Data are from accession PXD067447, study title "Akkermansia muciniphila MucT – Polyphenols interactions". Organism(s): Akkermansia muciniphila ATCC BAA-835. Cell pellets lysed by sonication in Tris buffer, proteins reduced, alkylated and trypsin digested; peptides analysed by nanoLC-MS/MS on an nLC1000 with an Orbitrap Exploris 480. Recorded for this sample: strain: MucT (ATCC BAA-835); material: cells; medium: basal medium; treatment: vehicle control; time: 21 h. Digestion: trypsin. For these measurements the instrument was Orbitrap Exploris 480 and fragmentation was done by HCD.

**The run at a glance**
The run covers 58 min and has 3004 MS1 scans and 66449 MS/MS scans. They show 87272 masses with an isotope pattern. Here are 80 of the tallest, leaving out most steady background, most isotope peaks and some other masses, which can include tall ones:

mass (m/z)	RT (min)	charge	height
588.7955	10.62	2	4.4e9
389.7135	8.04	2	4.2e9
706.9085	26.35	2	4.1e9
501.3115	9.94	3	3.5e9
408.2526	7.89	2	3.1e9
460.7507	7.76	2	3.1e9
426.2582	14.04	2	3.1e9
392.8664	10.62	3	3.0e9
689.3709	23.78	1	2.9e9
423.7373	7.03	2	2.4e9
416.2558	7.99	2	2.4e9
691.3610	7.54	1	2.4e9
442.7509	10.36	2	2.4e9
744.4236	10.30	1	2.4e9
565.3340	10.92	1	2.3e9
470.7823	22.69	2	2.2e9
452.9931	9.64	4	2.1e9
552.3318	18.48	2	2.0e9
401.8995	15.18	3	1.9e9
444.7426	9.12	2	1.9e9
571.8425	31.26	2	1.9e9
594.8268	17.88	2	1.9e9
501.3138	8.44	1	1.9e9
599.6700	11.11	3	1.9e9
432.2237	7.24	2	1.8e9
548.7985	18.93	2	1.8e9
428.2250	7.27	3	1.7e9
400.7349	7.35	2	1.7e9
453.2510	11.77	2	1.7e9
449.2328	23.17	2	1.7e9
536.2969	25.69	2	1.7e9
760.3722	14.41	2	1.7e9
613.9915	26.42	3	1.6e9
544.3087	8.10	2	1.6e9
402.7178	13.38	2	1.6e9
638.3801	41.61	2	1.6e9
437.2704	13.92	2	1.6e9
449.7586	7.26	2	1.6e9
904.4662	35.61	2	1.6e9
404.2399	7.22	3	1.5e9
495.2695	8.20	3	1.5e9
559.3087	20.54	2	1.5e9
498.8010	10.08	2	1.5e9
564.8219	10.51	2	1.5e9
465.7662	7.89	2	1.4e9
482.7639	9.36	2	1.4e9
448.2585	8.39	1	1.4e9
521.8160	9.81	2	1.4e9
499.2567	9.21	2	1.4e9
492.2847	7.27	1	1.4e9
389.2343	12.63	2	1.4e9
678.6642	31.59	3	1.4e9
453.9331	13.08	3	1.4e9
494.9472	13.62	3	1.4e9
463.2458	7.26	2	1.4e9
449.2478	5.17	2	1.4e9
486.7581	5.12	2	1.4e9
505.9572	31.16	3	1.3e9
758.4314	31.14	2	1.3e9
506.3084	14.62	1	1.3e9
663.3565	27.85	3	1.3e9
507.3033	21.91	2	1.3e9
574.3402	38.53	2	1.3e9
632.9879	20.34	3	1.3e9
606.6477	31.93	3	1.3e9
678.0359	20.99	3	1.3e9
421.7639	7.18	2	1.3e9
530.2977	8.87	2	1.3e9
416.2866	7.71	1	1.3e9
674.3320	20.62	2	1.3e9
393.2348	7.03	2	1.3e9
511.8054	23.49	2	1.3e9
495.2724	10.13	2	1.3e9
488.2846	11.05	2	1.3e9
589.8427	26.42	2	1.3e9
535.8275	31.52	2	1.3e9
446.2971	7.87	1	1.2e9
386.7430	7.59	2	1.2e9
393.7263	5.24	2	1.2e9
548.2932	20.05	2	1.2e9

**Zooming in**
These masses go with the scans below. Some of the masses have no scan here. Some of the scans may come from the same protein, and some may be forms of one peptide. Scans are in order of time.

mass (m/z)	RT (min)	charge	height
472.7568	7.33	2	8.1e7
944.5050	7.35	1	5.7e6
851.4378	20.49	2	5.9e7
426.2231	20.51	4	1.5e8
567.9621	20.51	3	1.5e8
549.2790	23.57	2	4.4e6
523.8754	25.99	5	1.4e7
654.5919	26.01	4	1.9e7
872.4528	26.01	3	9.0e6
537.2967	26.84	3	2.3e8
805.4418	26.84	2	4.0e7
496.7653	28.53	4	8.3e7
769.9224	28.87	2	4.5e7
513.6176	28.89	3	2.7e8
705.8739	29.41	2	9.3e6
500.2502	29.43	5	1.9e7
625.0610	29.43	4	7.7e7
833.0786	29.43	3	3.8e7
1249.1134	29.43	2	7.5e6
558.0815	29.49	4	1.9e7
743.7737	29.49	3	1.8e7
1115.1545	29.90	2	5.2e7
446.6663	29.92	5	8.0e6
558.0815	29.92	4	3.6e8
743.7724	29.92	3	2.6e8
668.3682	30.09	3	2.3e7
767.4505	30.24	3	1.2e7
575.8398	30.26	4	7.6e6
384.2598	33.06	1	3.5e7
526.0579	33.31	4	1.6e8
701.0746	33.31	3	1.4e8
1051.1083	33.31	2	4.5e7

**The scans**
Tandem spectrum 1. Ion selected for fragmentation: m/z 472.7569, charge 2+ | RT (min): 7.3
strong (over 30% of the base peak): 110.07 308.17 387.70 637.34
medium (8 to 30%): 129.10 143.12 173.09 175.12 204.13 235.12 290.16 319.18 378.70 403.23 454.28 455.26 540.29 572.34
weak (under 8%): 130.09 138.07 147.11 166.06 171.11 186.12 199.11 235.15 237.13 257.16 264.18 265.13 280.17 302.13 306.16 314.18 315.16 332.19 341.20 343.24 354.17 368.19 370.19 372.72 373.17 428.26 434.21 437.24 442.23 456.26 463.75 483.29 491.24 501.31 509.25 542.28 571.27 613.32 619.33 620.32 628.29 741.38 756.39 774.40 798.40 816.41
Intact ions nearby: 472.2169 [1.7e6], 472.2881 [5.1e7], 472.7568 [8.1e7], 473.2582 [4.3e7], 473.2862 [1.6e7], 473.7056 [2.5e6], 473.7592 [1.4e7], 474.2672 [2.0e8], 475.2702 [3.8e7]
Top hit: AVHPHAQGK
Confidence in the match: 0.99
Ion assignments: [(110.07, "imm. H"), (129.10, "y1-H2O"), (130.09, "y1-NH3"), (143.12, "a2"), (147.11, "y1"), (171.11, "b2"), (186.12, "y2-H2O"), (204.13, "y2"), (235.12, "HP internal"), (237.13, "VH internal"), (290.16, "b3-H2O"), (306.16, "PHA internal"), (308.17, "b3"), (314.18, "y3-H2O"), (315.16, "y3-NH3"), (319.18, "y6^2+"), (332.19, "y3"), (387.70, "y7^2+"), (403.23, "y4"), (434.21, "PHAQ internal"), (437.24, "y8^2+"), (463.75, "prec-H2O^2+"), (491.24, "PHAQG internal"), (540.29, "y5"), (542.28, "b5"), (613.32, "b6"), (620.32, "y6-NH3"), (637.34, "y6"), (741.38, "b7"), (774.40, "y7"), (798.40, "b8")]

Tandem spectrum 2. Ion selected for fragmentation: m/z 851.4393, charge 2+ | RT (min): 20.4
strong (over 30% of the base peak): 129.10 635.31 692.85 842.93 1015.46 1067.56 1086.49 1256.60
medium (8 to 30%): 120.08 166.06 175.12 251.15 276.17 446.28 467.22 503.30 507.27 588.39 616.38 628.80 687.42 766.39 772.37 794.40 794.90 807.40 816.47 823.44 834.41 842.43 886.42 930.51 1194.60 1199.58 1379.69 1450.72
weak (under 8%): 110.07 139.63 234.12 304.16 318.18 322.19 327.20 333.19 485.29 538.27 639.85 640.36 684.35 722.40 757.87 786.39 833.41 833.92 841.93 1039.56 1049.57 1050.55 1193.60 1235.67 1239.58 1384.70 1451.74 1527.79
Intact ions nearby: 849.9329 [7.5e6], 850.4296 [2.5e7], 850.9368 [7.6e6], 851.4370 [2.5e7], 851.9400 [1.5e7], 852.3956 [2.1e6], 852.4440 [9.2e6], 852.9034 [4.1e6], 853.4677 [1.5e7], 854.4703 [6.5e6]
Top hit: LGFKGLAENHPAYER
Confidence in the match: 0.99
Ion assignments: [(110.07, "imm. H"), (120.08, "imm. F"), (175.12, "y1"), (276.17, "FK internal"), (304.16, "y2"), (318.18, "b3"), (333.19, "GFK internal"), (446.28, "b4"), (467.22, "y3"), (485.29, "b5-H2O"), (503.30, "b5"), (538.27, "y4"), (588.39, "a6"), (616.38, "b6"), (628.80, "y11^2+"), (635.31, "y5"), (687.42, "b7"), (692.85, "y12^2+"), (757.87, "y13-NH3^2+"), (766.39, "y13^2+"), (772.37, "y6"), (786.39, "y14-NH3^2+"), (794.90, "y14^2+"), (816.47, "b8"), (842.43, "prec-H2O^2+"), (842.93, "prec-NH3^2+"), (886.42, "y7"), (930.51, "b9"), (1015.46, "y8"), (1039.56, "a10"), (1067.56, "b10"), (1086.49, "y9"), (1199.58, "y10"), (1239.58, "y11-NH3"), (1256.60, "y11"), (1384.70, "y12")]

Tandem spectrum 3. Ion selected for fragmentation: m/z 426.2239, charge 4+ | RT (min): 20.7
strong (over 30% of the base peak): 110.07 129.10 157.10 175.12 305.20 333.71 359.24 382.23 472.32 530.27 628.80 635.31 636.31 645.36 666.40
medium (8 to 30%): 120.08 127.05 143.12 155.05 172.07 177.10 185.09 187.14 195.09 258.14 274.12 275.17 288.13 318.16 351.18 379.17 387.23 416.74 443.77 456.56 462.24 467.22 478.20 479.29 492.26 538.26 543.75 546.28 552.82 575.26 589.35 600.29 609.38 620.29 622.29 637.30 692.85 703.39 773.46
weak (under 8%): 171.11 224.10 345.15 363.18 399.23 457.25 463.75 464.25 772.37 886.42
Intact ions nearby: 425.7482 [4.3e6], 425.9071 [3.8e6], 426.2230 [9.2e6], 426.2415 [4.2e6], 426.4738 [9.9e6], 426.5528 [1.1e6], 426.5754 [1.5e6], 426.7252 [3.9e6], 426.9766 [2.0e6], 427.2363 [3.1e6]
Same neutral mass as scan 2, in a different charge state and at about the same time. Recurring here: scan 2's y1, y3, y4, y5, y6, y7, y11^2+ and y12^2+.
Top hit: LGFKGLAENHPAYER
Confidence in the match: 0.99
Ion assignments: [(110.07, "imm. H"), (120.08, "imm. F"), (143.12, "a2"), (171.11, "b2"), (175.12, "y1"), (318.16, "y5^2+"), (462.24, "y12^3+"), (467.22, "y3"), (478.20, "ENHP internal"), (530.27, "y14^3+"), (538.26, "y4"), (543.75, "y9^2+"), (600.29, "y10^2+"), (620.29, "y11-NH3^2+"), (628.80, "y11^2+"), (635.31, "y5"), (692.85, "y12^2+"), (772.37, "y6"), (886.42, "y7")]

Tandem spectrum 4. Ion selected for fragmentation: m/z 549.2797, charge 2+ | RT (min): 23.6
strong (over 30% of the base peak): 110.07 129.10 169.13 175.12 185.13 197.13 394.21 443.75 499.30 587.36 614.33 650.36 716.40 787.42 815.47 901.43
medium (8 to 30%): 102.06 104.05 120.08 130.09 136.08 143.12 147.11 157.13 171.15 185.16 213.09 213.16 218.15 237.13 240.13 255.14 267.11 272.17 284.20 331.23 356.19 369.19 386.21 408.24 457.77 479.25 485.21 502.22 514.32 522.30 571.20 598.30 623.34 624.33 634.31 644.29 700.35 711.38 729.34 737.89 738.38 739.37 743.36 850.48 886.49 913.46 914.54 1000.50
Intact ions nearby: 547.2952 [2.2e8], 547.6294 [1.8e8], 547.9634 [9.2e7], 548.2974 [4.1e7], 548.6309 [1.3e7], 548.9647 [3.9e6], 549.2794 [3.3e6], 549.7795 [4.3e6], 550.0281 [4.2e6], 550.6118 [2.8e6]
Top hit: PVYDYELAK
Confidence in the match: 0.99
Ion assignments: [(102.06, "imm. E"), (129.10, "y1-H2O"), (130.09, "y1-NH3"), (136.08, "imm. Y"), (147.11, "y1"), (169.13, "a2"), (197.13, "b2"), (218.15, "y2"), (331.23, "y3"), (571.20, "YDYE internal"), (623.34, "y5"), (901.43, "y7"), (1000.50, "y8")]

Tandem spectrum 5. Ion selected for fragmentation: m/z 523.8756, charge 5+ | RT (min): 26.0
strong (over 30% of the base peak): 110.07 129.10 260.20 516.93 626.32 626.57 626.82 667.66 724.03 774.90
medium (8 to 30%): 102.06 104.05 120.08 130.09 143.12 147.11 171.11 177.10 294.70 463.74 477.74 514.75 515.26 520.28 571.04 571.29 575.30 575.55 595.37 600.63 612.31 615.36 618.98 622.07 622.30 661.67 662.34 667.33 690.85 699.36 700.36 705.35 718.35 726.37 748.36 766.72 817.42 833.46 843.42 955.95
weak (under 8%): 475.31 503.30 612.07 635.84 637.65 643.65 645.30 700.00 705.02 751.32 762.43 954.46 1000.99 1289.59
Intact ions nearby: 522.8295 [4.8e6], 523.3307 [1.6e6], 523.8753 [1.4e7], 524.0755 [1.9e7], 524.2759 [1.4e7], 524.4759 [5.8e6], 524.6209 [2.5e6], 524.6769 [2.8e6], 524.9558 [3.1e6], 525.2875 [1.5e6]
Against scan 3, the neutral mass is about 913.48 Da heavier. Recurring here: scan 3's b2. Moved by the same mass, divided by the ion's charge: that scan's y5^2+ to 774.90 (y13^2+ here), y12^3+ to 766.72 (y20^3+ here).
Top hit: LGFKGLAENHPAYERGNIQMELK
Confidence in the match: 0.99
Ion assignments: [(102.06, "imm. E"), (104.05, "imm. M"), (110.07, "imm. H"), (120.08, "imm. F"), (129.10, "y1-H2O"), (130.09, "y1-NH3"), (143.12, "a2"), (147.11, "y1"), (171.11, "b2"), (260.20, "y2"), (475.31, "a5"), (503.30, "b5"), (516.93, "y13^3+"), (520.28, "y4"), (600.63, "y15^3+"), (618.98, "b17^3+"), (643.65, "y16^3+"), (667.33, "y17^3+"), (667.66, "y17^3+ 13C"), (690.85, "y11^2+"), (699.36, "b19^3+"), (705.02, "y18^3+"), (705.35, "y18^3+ 13C"), (724.03, "y19^3+"), (726.37, "y12^2+"), (766.72, "y20^3+"), (774.90, "y13^2+"), (843.42, "y14^2+")]

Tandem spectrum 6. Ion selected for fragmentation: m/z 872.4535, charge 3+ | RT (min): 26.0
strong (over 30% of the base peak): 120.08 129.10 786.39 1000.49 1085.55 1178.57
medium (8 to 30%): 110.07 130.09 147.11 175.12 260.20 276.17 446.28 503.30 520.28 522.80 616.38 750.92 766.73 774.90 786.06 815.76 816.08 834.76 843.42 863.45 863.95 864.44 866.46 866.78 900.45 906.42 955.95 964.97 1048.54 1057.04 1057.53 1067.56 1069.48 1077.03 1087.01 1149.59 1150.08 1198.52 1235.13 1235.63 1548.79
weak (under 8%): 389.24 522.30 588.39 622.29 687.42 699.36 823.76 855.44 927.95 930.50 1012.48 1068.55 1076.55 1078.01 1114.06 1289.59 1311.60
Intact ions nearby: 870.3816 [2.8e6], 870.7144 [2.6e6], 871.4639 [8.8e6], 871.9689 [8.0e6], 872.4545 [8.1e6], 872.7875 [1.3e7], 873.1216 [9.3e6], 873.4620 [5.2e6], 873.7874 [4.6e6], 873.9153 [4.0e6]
Same neutral mass as scan 5, in a different charge state and at about the same time. Shared peaks include that scan's b5, y1, y2, y4, y13^2+, y14^2+ and y20^3+.
Top hit: LGFKGLAENHPAYERGNIQMELK
Confidence in the match: 0.99
Ion assignments: [(110.07, "imm. H"), (120.08, "imm. F"), (129.10, "y1-H2O"), (130.09, "y1-NH3"), (147.11, "y1"), (260.20, "y2"), (276.17, "FK internal"), (389.24, "y3"), (446.28, "b4"), (503.30, "b5"), (520.28, "y4"), (588.39, "a6"), (616.38, "b6"), (687.42, "b7"), (766.73, "y20^3+"), (774.90, "y13^2+"), (815.76, "y21^3+"), (834.76, "y22^3+"), (843.42, "y14^2+"), (866.46, "prec-H2O^3+"), (866.78, "prec-NH3^3+"), (900.45, "y15^2+"), (930.50, "b9"), (955.95, "y16-H2O^2+"), (964.97, "y16^2+"), (1000.49, "y17^2+"), (1048.54, "b19^2+"), (1057.04, "y18^2+"), (1057.53, "y18^2+ 13C"), (1067.56, "b10"), (1077.03, "y19-NH3^2+"), (1085.55, "y19^2+"), (1114.06, "b20^2+"), (1149.59, "y20^2+"), (1150.08, "y20^2+ 13C"), (1178.57, "b21^2+"), (1235.13, "b22^2+"), (1235.63, "b22^2+ 13C"), (1548.79, "y13")]

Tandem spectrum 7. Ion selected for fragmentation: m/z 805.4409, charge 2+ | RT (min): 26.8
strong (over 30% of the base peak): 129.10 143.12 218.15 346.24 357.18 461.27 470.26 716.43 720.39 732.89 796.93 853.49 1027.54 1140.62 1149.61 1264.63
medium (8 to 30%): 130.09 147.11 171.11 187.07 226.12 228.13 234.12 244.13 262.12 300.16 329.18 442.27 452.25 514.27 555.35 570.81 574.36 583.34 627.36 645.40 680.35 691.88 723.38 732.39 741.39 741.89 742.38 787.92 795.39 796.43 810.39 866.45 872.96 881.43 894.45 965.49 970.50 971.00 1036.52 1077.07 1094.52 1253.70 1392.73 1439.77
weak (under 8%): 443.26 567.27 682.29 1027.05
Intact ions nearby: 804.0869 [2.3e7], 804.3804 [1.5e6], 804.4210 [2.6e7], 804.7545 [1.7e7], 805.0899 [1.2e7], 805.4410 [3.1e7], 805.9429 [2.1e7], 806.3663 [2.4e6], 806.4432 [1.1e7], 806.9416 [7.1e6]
Top hit: GIGEILC[+71.0371]HAAIDKAK
Confidence in the match: 0.90
Ion assignments: [(129.10, "y1-H2O"), (130.09, "y1-NH3"), (143.12, "a2"), (147.11, "y1"), (171.11, "b2"), (187.07, "GE internal"), (218.15, "y2"), (228.13, "b3"), (244.13, "DK internal"), (300.16, "IGE internal"), (329.18, "a4"), (346.24, "y3"), (357.18, "b4"), (442.27, "a5"), (443.26, "y4-H2O"), (452.25, "b5-H2O"), (461.27, "y4"), (470.26, "b5"), (514.27, "y9^2+"), (555.35, "a6"), (570.81, "y10^2+"), (574.36, "y5"), (583.34, "b6"), (627.36, "y11^2+"), (645.40, "y6"), (691.88, "y12^2+"), (716.43, "y7"), (720.39, "y13^2+"), (723.38, "b14-H2O^2+"), (732.39, "b14^2+"), (732.89, "b14^2+ 13C"), (796.43, "prec-H2O^2+"), (796.93, "prec-NH3^2+"), (853.49, "y8"), (894.45, "b8"), (965.49, "b9"), (1027.54, "y9"), (1036.52, "b10"), (1140.62, "y10"), (1149.61, "b11"), (1253.70, "y11"), (1264.63, "b12"), (1392.73, "b13"), (1439.77, "y13")]

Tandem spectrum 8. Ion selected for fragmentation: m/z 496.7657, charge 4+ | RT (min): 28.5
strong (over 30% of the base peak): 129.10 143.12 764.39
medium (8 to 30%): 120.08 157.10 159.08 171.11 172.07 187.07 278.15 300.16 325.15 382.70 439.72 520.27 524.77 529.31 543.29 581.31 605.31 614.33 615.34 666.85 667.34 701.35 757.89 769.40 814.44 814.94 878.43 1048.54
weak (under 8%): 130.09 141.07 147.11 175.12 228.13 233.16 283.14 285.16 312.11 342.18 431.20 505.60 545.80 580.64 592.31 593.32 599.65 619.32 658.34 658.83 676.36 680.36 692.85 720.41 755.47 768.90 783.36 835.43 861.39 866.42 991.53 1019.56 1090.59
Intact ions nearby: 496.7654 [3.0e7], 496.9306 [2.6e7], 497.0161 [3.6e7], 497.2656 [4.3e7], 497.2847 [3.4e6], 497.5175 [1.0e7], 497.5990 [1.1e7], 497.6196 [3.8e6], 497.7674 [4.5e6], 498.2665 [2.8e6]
Relative to scan 7, this peptide measures about 374.17 Da heavier. Shared peaks include scan 7's b2, b3 and y1. Shifted by that mass: scan 7's y2 to 592.31 (y5 here), y3 to 720.41 (y6 here), y4 to 835.43 (y7 here), y6 to 1019.56 (y9 here), y7 to 1090.59 (y10 here).
Top hit: GIGEILC[+71.0371]HAAIDKAKDMK
Confidence in the match: 0.75
Ion assignments: [(129.10, "y1-H2O"), (130.09, "y1-NH3"), (143.12, "a2"), (147.11, "y1"), (171.11, "b2"), (228.13, "b3"), (278.15, "y2"), (300.16, "IGE internal"), (505.60, "y13^3+"), (543.29, "y14^3+"), (545.80, "y10^2+"), (592.31, "y5"), (605.31, "y16^3+"), (614.33, "y11^2+"), (701.35, "y12^2+"), (720.41, "y6"), (757.89, "y13^2+"), (814.44, "y14^2+"), (814.94, "y14^2+ 13C"), (835.43, "y7"), (1019.56, "y9"), (1090.59, "y10")]

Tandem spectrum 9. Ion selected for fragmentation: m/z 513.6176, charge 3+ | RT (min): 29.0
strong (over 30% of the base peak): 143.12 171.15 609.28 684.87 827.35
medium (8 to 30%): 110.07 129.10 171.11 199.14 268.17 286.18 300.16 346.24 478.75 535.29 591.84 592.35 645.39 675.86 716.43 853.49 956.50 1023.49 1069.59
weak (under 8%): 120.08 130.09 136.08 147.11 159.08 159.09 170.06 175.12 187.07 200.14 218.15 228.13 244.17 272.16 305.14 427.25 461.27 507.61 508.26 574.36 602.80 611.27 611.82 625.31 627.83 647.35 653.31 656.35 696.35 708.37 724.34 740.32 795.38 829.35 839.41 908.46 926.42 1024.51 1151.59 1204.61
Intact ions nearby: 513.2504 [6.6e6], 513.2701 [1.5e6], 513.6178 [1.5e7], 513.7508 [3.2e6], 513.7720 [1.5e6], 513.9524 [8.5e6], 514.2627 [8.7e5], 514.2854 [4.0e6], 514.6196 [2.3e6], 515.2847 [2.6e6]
Compared with scan 7, the neutral mass is about 71.04 Da lighter. The peaks in common include that scan's y1, y2, y3, y4, y5, y6, y7 and y8. Moved by the same mass, divided by the ion's charge: that scan's y9 to 956.50, y9^2+ to 478.75, y10 to 1069.59, y10^2+ to 535.29, y11^2+ to 591.84.
Top hit: GIGEILCHAAIDKAK
Confidence in the match: 0.99
Ion assignments: [(110.07, "imm. H"), (129.10, "y1-H2O"), (130.09, "y1-NH3"), (143.12, "a2"), (147.11, "y1"), (159.08, "GE-CO internal"), (171.11, "b2"), (187.07, "GE internal"), (200.14, "a3"), (218.15, "y2"), (228.13, "b3"), (300.16, "IGE internal"), (346.24, "y3"), (427.25, "y8^2+"), (461.27, "y4"), (478.75, "y9^2+"), (507.61, "prec-H2O^3+"), (535.29, "y10^2+"), (574.36, "y5"), (591.84, "y11^2+"), (645.39, "y6"), (647.35, "y12-H2O^2+"), (656.35, "y12^2+"), (675.86, "y13-H2O^2+"), (684.87, "y13^2+"), (716.43, "y7"), (853.49, "y8"), (956.50, "y9"), (1069.59, "y10")]
Apparently also in the isolation window: VVSMPSFCR, 2+, precursor 513.25. Ions: y1 175.12, b2 199.14, b3 286.18, y5 609.28, y6 740.32, y7 827.35, y8 926.42

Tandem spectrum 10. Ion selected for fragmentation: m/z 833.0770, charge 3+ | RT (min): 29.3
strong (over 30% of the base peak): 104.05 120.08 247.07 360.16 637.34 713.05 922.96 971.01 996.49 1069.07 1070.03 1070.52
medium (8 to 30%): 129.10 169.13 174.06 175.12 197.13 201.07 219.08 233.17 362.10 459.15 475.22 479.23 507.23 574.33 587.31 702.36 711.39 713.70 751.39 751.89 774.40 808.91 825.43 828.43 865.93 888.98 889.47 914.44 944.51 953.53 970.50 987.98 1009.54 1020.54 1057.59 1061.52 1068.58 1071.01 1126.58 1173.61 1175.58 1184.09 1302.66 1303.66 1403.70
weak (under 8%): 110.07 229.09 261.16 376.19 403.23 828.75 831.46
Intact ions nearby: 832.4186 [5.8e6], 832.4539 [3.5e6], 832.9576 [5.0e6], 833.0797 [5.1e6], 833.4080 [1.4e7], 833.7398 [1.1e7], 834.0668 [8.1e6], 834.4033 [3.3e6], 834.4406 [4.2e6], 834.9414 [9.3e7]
Against scan 1, the neutral mass is about 1552.71 Da heavier. The peaks in common include scan 1's y4, y6 and y7.
Top hit: MDDPVYDYELAKLAVHPHAQGK
Confidence in the match: 0.99
Ion assignments: [(104.05, "imm. M"), (110.07, "imm. H"), (129.10, "y1-H2O"), (219.08, "a2"), (247.07, "b2"), (362.10, "b3"), (403.23, "y4"), (459.15, "b4"), (475.22, "DPVY internal"), (637.34, "y6"), (774.40, "y7"), (831.46, "y15^2+"), (888.98, "y16^2+"), (889.47, "y16^2+ 13C"), (944.51, "y9"), (970.50, "y17^2+"), (1057.59, "y10")]

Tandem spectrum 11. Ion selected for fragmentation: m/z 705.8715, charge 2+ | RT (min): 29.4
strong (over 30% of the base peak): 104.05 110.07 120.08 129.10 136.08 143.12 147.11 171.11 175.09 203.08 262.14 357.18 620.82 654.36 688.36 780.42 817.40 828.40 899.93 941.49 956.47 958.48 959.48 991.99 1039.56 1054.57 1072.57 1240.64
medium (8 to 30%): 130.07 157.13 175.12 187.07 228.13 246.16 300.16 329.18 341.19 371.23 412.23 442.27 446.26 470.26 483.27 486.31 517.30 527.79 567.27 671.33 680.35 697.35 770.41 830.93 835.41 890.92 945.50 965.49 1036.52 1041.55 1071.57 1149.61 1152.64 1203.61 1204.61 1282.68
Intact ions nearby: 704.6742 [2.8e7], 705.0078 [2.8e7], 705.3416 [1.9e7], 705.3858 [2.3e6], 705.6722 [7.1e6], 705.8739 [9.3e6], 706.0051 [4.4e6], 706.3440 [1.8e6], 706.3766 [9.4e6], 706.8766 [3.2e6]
Against scan 7, this peptide measures about 199.14 Da lighter. Recurring here: scan 7's b2, b3, b4, b5, b9, b10, b11 and y1. Moved by the same mass: scan 7's y4 to 262.14 (y2 here), y6 to 446.26 (y4 here), y7 to 517.30 (y5 here), y8 to 654.36 (y6 here), y9 to 828.40 (y7 here).
Top hit: GIGEILC[+71.0371]HAAIDK
Confidence in the match: 0.90
Ion assignments: [(110.07, "imm. H"), (129.10, "y1-H2O"), (143.12, "a2"), (147.11, "y1"), (171.11, "b2"), (228.13, "b3"), (262.14, "y2"), (300.16, "IGE internal"), (329.18, "a4"), (357.18, "b4"), (442.27, "a5"), (446.26, "y4"), (470.26, "b5"), (517.30, "y5"), (527.79, "y9^2+"), (620.82, "y11^2+"), (654.36, "y6"), (828.40, "y7"), (941.49, "y8"), (965.49, "b9"), (1036.52, "b10"), (1054.57, "y9"), (1149.61, "b11"), (1240.64, "y11")]

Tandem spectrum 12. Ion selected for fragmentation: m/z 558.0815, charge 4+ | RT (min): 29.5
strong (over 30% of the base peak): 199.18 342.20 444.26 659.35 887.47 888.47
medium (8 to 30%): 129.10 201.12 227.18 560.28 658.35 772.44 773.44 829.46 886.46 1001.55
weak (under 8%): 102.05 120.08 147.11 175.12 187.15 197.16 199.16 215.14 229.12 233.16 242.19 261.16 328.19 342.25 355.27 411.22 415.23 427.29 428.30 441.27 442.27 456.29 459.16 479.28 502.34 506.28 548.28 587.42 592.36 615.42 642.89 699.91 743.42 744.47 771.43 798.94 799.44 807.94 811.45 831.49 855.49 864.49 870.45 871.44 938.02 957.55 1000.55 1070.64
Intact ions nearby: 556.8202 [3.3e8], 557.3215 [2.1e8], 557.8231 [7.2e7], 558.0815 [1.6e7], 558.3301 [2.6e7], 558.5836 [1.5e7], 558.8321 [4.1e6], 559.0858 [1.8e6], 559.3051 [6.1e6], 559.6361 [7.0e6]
Top hit: KILFLESNTLLKPAIHTYK
Confidence in the match: 0.99
Ion assignments: [(102.05, "imm. E"), (120.08, "imm. F"), (129.10, "y1-H2O"), (147.11, "y1"), (242.19, "b2"), (355.27, "b3"), (411.22, "y3"), (415.23, "y7^2+"), (479.28, "y8^2+"), (502.34, "b4"), (548.28, "y4"), (587.42, "a5"), (592.36, "y10^2+"), (615.42, "b5"), (642.89, "y11^2+"), (699.91, "y12^2+"), (743.42, "y13^2+"), (744.47, "b6"), (798.94, "y14-H2O^2+"), (799.44, "y14-NH3^2+"), (807.94, "y14^2+"), (811.45, "y7-H2O"), (829.46, "y7"), (831.49, "b7"), (855.49, "y15-H2O^2+"), (864.49, "y15^2+"), (938.02, "y16^2+"), (957.55, "y8"), (1070.64, "y9")]

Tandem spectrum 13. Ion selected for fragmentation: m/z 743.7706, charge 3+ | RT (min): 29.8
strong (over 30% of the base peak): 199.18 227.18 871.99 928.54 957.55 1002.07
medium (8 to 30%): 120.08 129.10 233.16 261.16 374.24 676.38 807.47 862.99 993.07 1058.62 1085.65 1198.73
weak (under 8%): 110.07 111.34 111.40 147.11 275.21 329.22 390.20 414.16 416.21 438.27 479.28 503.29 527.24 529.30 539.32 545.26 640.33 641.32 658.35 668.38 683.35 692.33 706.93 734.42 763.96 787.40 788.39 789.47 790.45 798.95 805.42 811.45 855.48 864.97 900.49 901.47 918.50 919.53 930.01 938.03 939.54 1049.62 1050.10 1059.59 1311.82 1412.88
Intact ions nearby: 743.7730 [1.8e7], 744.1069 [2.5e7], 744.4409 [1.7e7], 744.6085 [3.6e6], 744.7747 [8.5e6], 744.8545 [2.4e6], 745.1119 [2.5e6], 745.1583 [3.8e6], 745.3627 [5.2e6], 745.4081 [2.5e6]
Top hit: ILFLESNTLLKPAIHTYKK
Confidence in the match: 0.99
Ion assignments: [(110.07, "imm. H"), (120.08, "imm. F"), (129.10, "y1-H2O"), (147.11, "y1"), (199.18, "a2"), (227.18, "b2"), (261.16, "y4-H2O^2+"), (275.21, "y2"), (374.24, "b3"), (390.20, "FLE internal"), (416.21, "SNTL internal"), (438.27, "y3"), (479.28, "y8^2+"), (503.29, "LFLE internal"), (539.32, "y4"), (668.38, "y17^3+"), (676.38, "y5"), (683.35, "PAIHTY internal"), (706.93, "y12^2+"), (763.96, "y13^2+"), (789.47, "y6"), (798.95, "y14-NH3^2+"), (807.47, "y14^2+"), (862.99, "y15-H2O^2+"), (871.99, "y15^2+"), (900.49, "b8-H2O"), (901.47, "b8-NH3"), (918.50, "b8"), (919.53, "y16-H2O^2+"), (928.54, "y16^2+"), (939.54, "y8-H2O"), (957.55, "y8"), (993.07, "y17-H2O^2+"), (1002.07, "y17^2+"), (1049.62, "y18-H2O^2+"), (1050.10, "y18-NH3^2+"), (1058.62, "y18^2+"), (1085.65, "y9"), (1198.73, "y10"), (1311.82, "y11"), (1412.88, "y12")]

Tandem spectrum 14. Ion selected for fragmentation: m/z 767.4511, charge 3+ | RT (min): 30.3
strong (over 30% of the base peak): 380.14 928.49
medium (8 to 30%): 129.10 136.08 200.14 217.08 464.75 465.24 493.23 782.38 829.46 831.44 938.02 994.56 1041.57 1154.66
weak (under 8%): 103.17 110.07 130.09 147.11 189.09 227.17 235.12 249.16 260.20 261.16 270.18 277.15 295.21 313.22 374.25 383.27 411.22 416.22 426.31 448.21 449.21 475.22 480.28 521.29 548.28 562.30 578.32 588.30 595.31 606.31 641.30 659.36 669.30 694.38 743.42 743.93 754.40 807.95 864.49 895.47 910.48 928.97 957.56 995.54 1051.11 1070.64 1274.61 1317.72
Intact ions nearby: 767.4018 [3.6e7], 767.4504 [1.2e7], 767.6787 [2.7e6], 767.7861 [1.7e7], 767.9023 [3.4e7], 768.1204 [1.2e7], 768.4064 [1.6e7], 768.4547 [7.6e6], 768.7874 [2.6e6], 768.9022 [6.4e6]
Relative to scan 12, the neutral mass is about 71.03 Da heavier. Shared peaks include scan 12's y4, y7, y8, y9, y13^2+, y14^2+, y15^2+ and y16^2+. Shifted by that mass: that scan's b2 to 313.22 (b3 here), b3 to 426.31 (b4 here).
Top hit: AKILFLESNTLLKPAIHTYK
Confidence in the match: 0.99
Ion assignments: [(110.07, "imm. H"), (129.10, "y1-H2O"), (130.09, "y1-NH3"), (136.08, "imm. Y"), (147.11, "y1"), (200.14, "b2"), (295.21, "b3-H2O"), (313.22, "b3"), (411.22, "y3"), (426.31, "b4"), (548.28, "y4"), (743.42, "y13^2+"), (743.93, "y13^2+ 13C"), (807.95, "y14^2+"), (829.46, "y7"), (864.49, "y15^2+"), (938.02, "y16^2+"), (957.56, "y8"), (994.56, "y17^2+"), (1051.11, "y18^2+"), (1070.64, "y9")]

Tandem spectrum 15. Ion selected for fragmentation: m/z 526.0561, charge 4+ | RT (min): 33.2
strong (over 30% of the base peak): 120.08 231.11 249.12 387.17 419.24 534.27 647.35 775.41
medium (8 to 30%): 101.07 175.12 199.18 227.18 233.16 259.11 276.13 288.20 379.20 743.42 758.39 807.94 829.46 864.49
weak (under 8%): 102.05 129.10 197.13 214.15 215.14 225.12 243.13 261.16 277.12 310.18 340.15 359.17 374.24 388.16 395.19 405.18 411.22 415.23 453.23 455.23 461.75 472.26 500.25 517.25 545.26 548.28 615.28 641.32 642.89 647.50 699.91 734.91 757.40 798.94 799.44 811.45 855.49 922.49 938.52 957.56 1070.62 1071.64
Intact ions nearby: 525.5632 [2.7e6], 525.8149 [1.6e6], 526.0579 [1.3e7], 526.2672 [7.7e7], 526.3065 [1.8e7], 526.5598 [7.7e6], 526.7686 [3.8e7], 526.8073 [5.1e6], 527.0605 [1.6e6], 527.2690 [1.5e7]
Compared with scan 13, this peptide measures about 128.09 Da lighter. The peaks in common include that scan's b2 and b3. Shifted by that mass, divided by the ion's charge: that scan's y3 to 310.18 (y2 here), y4 to 411.22 (y3 here), y5 to 548.28 (y4 here), y8 to 829.46 (y7 here), y8^2+ to 415.23 (y7^2+ here).
Top hit: ILFLESNTLLKPAIHTYK
Confidence in the match: 0.99
Ion assignments: [(102.05, "imm. E"), (120.08, "imm. F"), (129.10, "y1-H2O"), (199.18, "a2"), (227.18, "b2"), (310.18, "y2"), (374.24, "b3"), (411.22, "y3"), (415.23, "y7^2+"), (548.28, "y4"), (642.89, "y11^2+"), (699.91, "y12^2+"), (734.91, "y13-NH3^2+"), (743.42, "y13^2+"), (798.94, "y14-H2O^2+"), (799.44, "b7-H2O"), (807.94, "y14^2+"), (811.45, "y7-H2O"), (829.46, "y7"), (855.49, "y15-H2O^2+"), (864.49, "y15^2+"), (957.56, "y8"), (1070.62, "y9")]
Apparently also in the isolation window: EFQIDMLR, 2+, precursor 526.27. Ions: y1 175.12, b2 277.12, y2 288.20, b3 405.18, y3 419.24, y4 534.27, y5 647.35, y6 775.41

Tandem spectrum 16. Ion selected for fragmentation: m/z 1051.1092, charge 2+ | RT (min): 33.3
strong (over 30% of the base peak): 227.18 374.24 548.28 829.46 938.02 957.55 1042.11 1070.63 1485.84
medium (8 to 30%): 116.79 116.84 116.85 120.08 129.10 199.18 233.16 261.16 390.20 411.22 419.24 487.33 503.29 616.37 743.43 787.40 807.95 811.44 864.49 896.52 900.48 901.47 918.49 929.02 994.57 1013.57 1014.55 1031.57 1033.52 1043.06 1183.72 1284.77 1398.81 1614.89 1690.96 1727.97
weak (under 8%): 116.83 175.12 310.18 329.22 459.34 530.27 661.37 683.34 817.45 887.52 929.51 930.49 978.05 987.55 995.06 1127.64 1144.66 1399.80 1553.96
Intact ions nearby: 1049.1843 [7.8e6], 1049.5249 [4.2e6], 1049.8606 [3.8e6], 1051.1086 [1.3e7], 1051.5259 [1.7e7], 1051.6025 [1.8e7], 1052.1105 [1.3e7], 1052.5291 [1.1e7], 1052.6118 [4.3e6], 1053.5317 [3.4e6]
Same neutral mass as scan 15, at another charge and at about the same time. The peaks in common include scan 15's y3, y4, y7, y8, y9, y13^2+, y14^2+ and y15^2+.
Top hit: ILFLESNTLLKPAIHTYK
Confidence in the match: 0.99
Ion assignments: [(120.08, "imm. F"), (129.10, "y1-H2O"), (199.18, "a2"), (227.18, "b2"), (233.16, "LF-CO internal"), (261.16, "LF internal"), (310.18, "y2"), (374.24, "b3"), (390.20, "FLE internal"), (411.22, "y3"), (419.24, "PAIH internal"), (459.34, "a4"), (487.33, "b4"), (503.29, "LFLE internal"), (530.27, "y4-H2O"), (548.28, "y4"), (616.37, "b5"), (661.37, "y5"), (743.43, "y13^2+"), (807.95, "y14^2+"), (811.44, "y7-H2O"), (817.45, "b7"), (829.46, "y7"), (864.49, "y15^2+"), (887.52, "b16-H2O^2+"), (896.52, "b16^2+"), (900.48, "b8-H2O"), (901.47, "b8-NH3"), (918.49, "b8"), (929.02, "y16-H2O^2+"), (929.51, "y16-NH3^2+"), (938.02, "y16^2+"), (957.55, "y8"), (978.05, "b17^2+"), (994.57, "y17^2+"), (1013.57, "b9-H2O"), (1014.55, "b9-NH3"), (1031.57, "b9"), (1042.11, "prec-H2O^2+"), (1070.63, "y9"), (1127.64, "b10-NH3"), (1144.66, "b10"), (1183.72, "y10"), (1284.77, "y11"), (1398.81, "y12"), (1485.84, "y13"), (1614.89, "y14"), (1727.97, "y15")]

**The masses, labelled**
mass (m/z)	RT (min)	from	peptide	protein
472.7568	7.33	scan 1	AVHPHAQGK	Transcriptional regulator, MarR family with acetyltransferase activity (B2UQD2)
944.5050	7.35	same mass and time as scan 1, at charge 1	AVHPHAQGK	Transcriptional regulator, MarR family with acetyltransferase activity (B2UQD2)
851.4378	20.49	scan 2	LGFKGLAENHPAYER	Transcriptional regulator, MarR family with acetyltransferase activity (B2UQD2)
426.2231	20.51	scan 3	LGFKGLAENHPAYER	Transcriptional regulator, MarR family with acetyltransferase activity (B2UQD2)
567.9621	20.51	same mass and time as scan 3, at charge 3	LGFKGLAENHPAYER	Transcriptional regulator, MarR family with acetyltransferase activity (B2UQD2)
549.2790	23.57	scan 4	PVYDYELAK	Transcriptional regulator, MarR family with acetyltransferase activity (B2UQD2)
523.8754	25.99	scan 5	LGFKGLAENHPAYERGNIQMELK	Transcriptional regulator, MarR family with acetyltransferase activity (B2UQD2)
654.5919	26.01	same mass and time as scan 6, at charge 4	LGFKGLAENHPAYERGNIQMELK	Transcriptional regulator, MarR family with acetyltransferase activity (B2UQD2)
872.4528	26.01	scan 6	LGFKGLAENHPAYERGNIQMELK	Transcriptional regulator, MarR family with acetyltransferase activity (B2UQD2)
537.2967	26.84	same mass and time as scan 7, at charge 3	GIGEILC[+71.0371]HAAIDKAK	Transcriptional regulator, MarR family with acetyltransferase activity (B2UQD2)
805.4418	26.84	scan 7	GIGEILC[+71.0371]HAAIDKAK	Transcriptional regulator, MarR family with acetyltransferase activity (B2UQD2)
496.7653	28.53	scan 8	GIGEILC[+71.0371]HAAIDKAKDMK (uncertain)	Transcriptional regulator, MarR family with acetyltransferase activity (B2UQD2), if the peptide is right
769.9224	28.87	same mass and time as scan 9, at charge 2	GIGEILCHAAIDKAK	Transcriptional regulator, MarR family with acetyltransferase activity (B2UQD2)
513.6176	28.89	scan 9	GIGEILCHAAIDKAK	Transcriptional regulator, MarR family with acetyltransferase activity (B2UQD2)
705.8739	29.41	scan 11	GIGEILC[+71.0371]HAAIDK	Transcriptional regulator, MarR family with acetyltransferase activity (B2UQD2)
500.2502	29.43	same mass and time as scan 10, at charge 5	MDDPVYDYELAKLAVHPHAQGK	Transcriptional regulator, MarR family with acetyltransferase activity (B2UQD2)
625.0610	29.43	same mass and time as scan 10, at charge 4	MDDPVYDYELAKLAVHPHAQGK	Transcriptional regulator, MarR family with acetyltransferase activity (B2UQD2)
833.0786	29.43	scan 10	MDDPVYDYELAKLAVHPHAQGK	Transcriptional regulator, MarR family with acetyltransferase activity (B2UQD2)
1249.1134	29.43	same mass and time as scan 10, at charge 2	MDDPVYDYELAKLAVHPHAQGK	Transcriptional regulator, MarR family with acetyltransferase activity (B2UQD2)
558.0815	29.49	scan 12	KILFLESNTLLKPAIHTYK	Transcriptional regulator, MarR family with acetyltransferase activity (B2UQD2)
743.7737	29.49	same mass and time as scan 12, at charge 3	KILFLESNTLLKPAIHTYK	Transcriptional regulator, MarR family with acetyltransferase activity (B2UQD2)
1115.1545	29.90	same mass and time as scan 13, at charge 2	ILFLESNTLLKPAIHTYKK	Transcriptional regulator, MarR family with acetyltransferase activity (B2UQD2)
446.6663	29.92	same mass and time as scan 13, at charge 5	ILFLESNTLLKPAIHTYKK	Transcriptional regulator, MarR family with acetyltransferase activity (B2UQD2)
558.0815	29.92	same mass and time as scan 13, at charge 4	ILFLESNTLLKPAIHTYKK	Transcriptional regulator, MarR family with acetyltransferase activity (B2UQD2)
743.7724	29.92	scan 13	ILFLESNTLLKPAIHTYKK	Transcriptional regulator, MarR family with acetyltransferase activity (B2UQD2)
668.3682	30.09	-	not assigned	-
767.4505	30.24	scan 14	AKILFLESNTLLKPAIHTYK	Transcriptional regulator, MarR family with acetyltransferase activity (B2UQD2)
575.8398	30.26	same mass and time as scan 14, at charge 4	AKILFLESNTLLKPAIHTYK	Transcriptional regulator, MarR family with acetyltransferase activity (B2UQD2)
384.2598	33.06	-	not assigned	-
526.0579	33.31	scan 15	ILFLESNTLLKPAIHTYK	Transcriptional regulator, MarR family with acetyltransferase activity (B2UQD2)
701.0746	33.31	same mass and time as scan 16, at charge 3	ILFLESNTLLKPAIHTYK	Transcriptional regulator, MarR family with acetyltransferase activity (B2UQD2)
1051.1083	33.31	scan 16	ILFLESNTLLKPAIHTYK	Transcriptional regulator, MarR family with acetyltransferase activity (B2UQD2)

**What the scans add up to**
- Scans 1, 2, 3, 4, 5, 6, 7, 9, 10, 11, 12, 13, 14, 15 and 16: 11 peptides of Transcriptional regulator, MarR family with acetyltransferase activity (Amuc_0834, B2UQD2). These scans cover residues 232-268 and 272-315 of its 318 residues. Scan 8 may belong here too.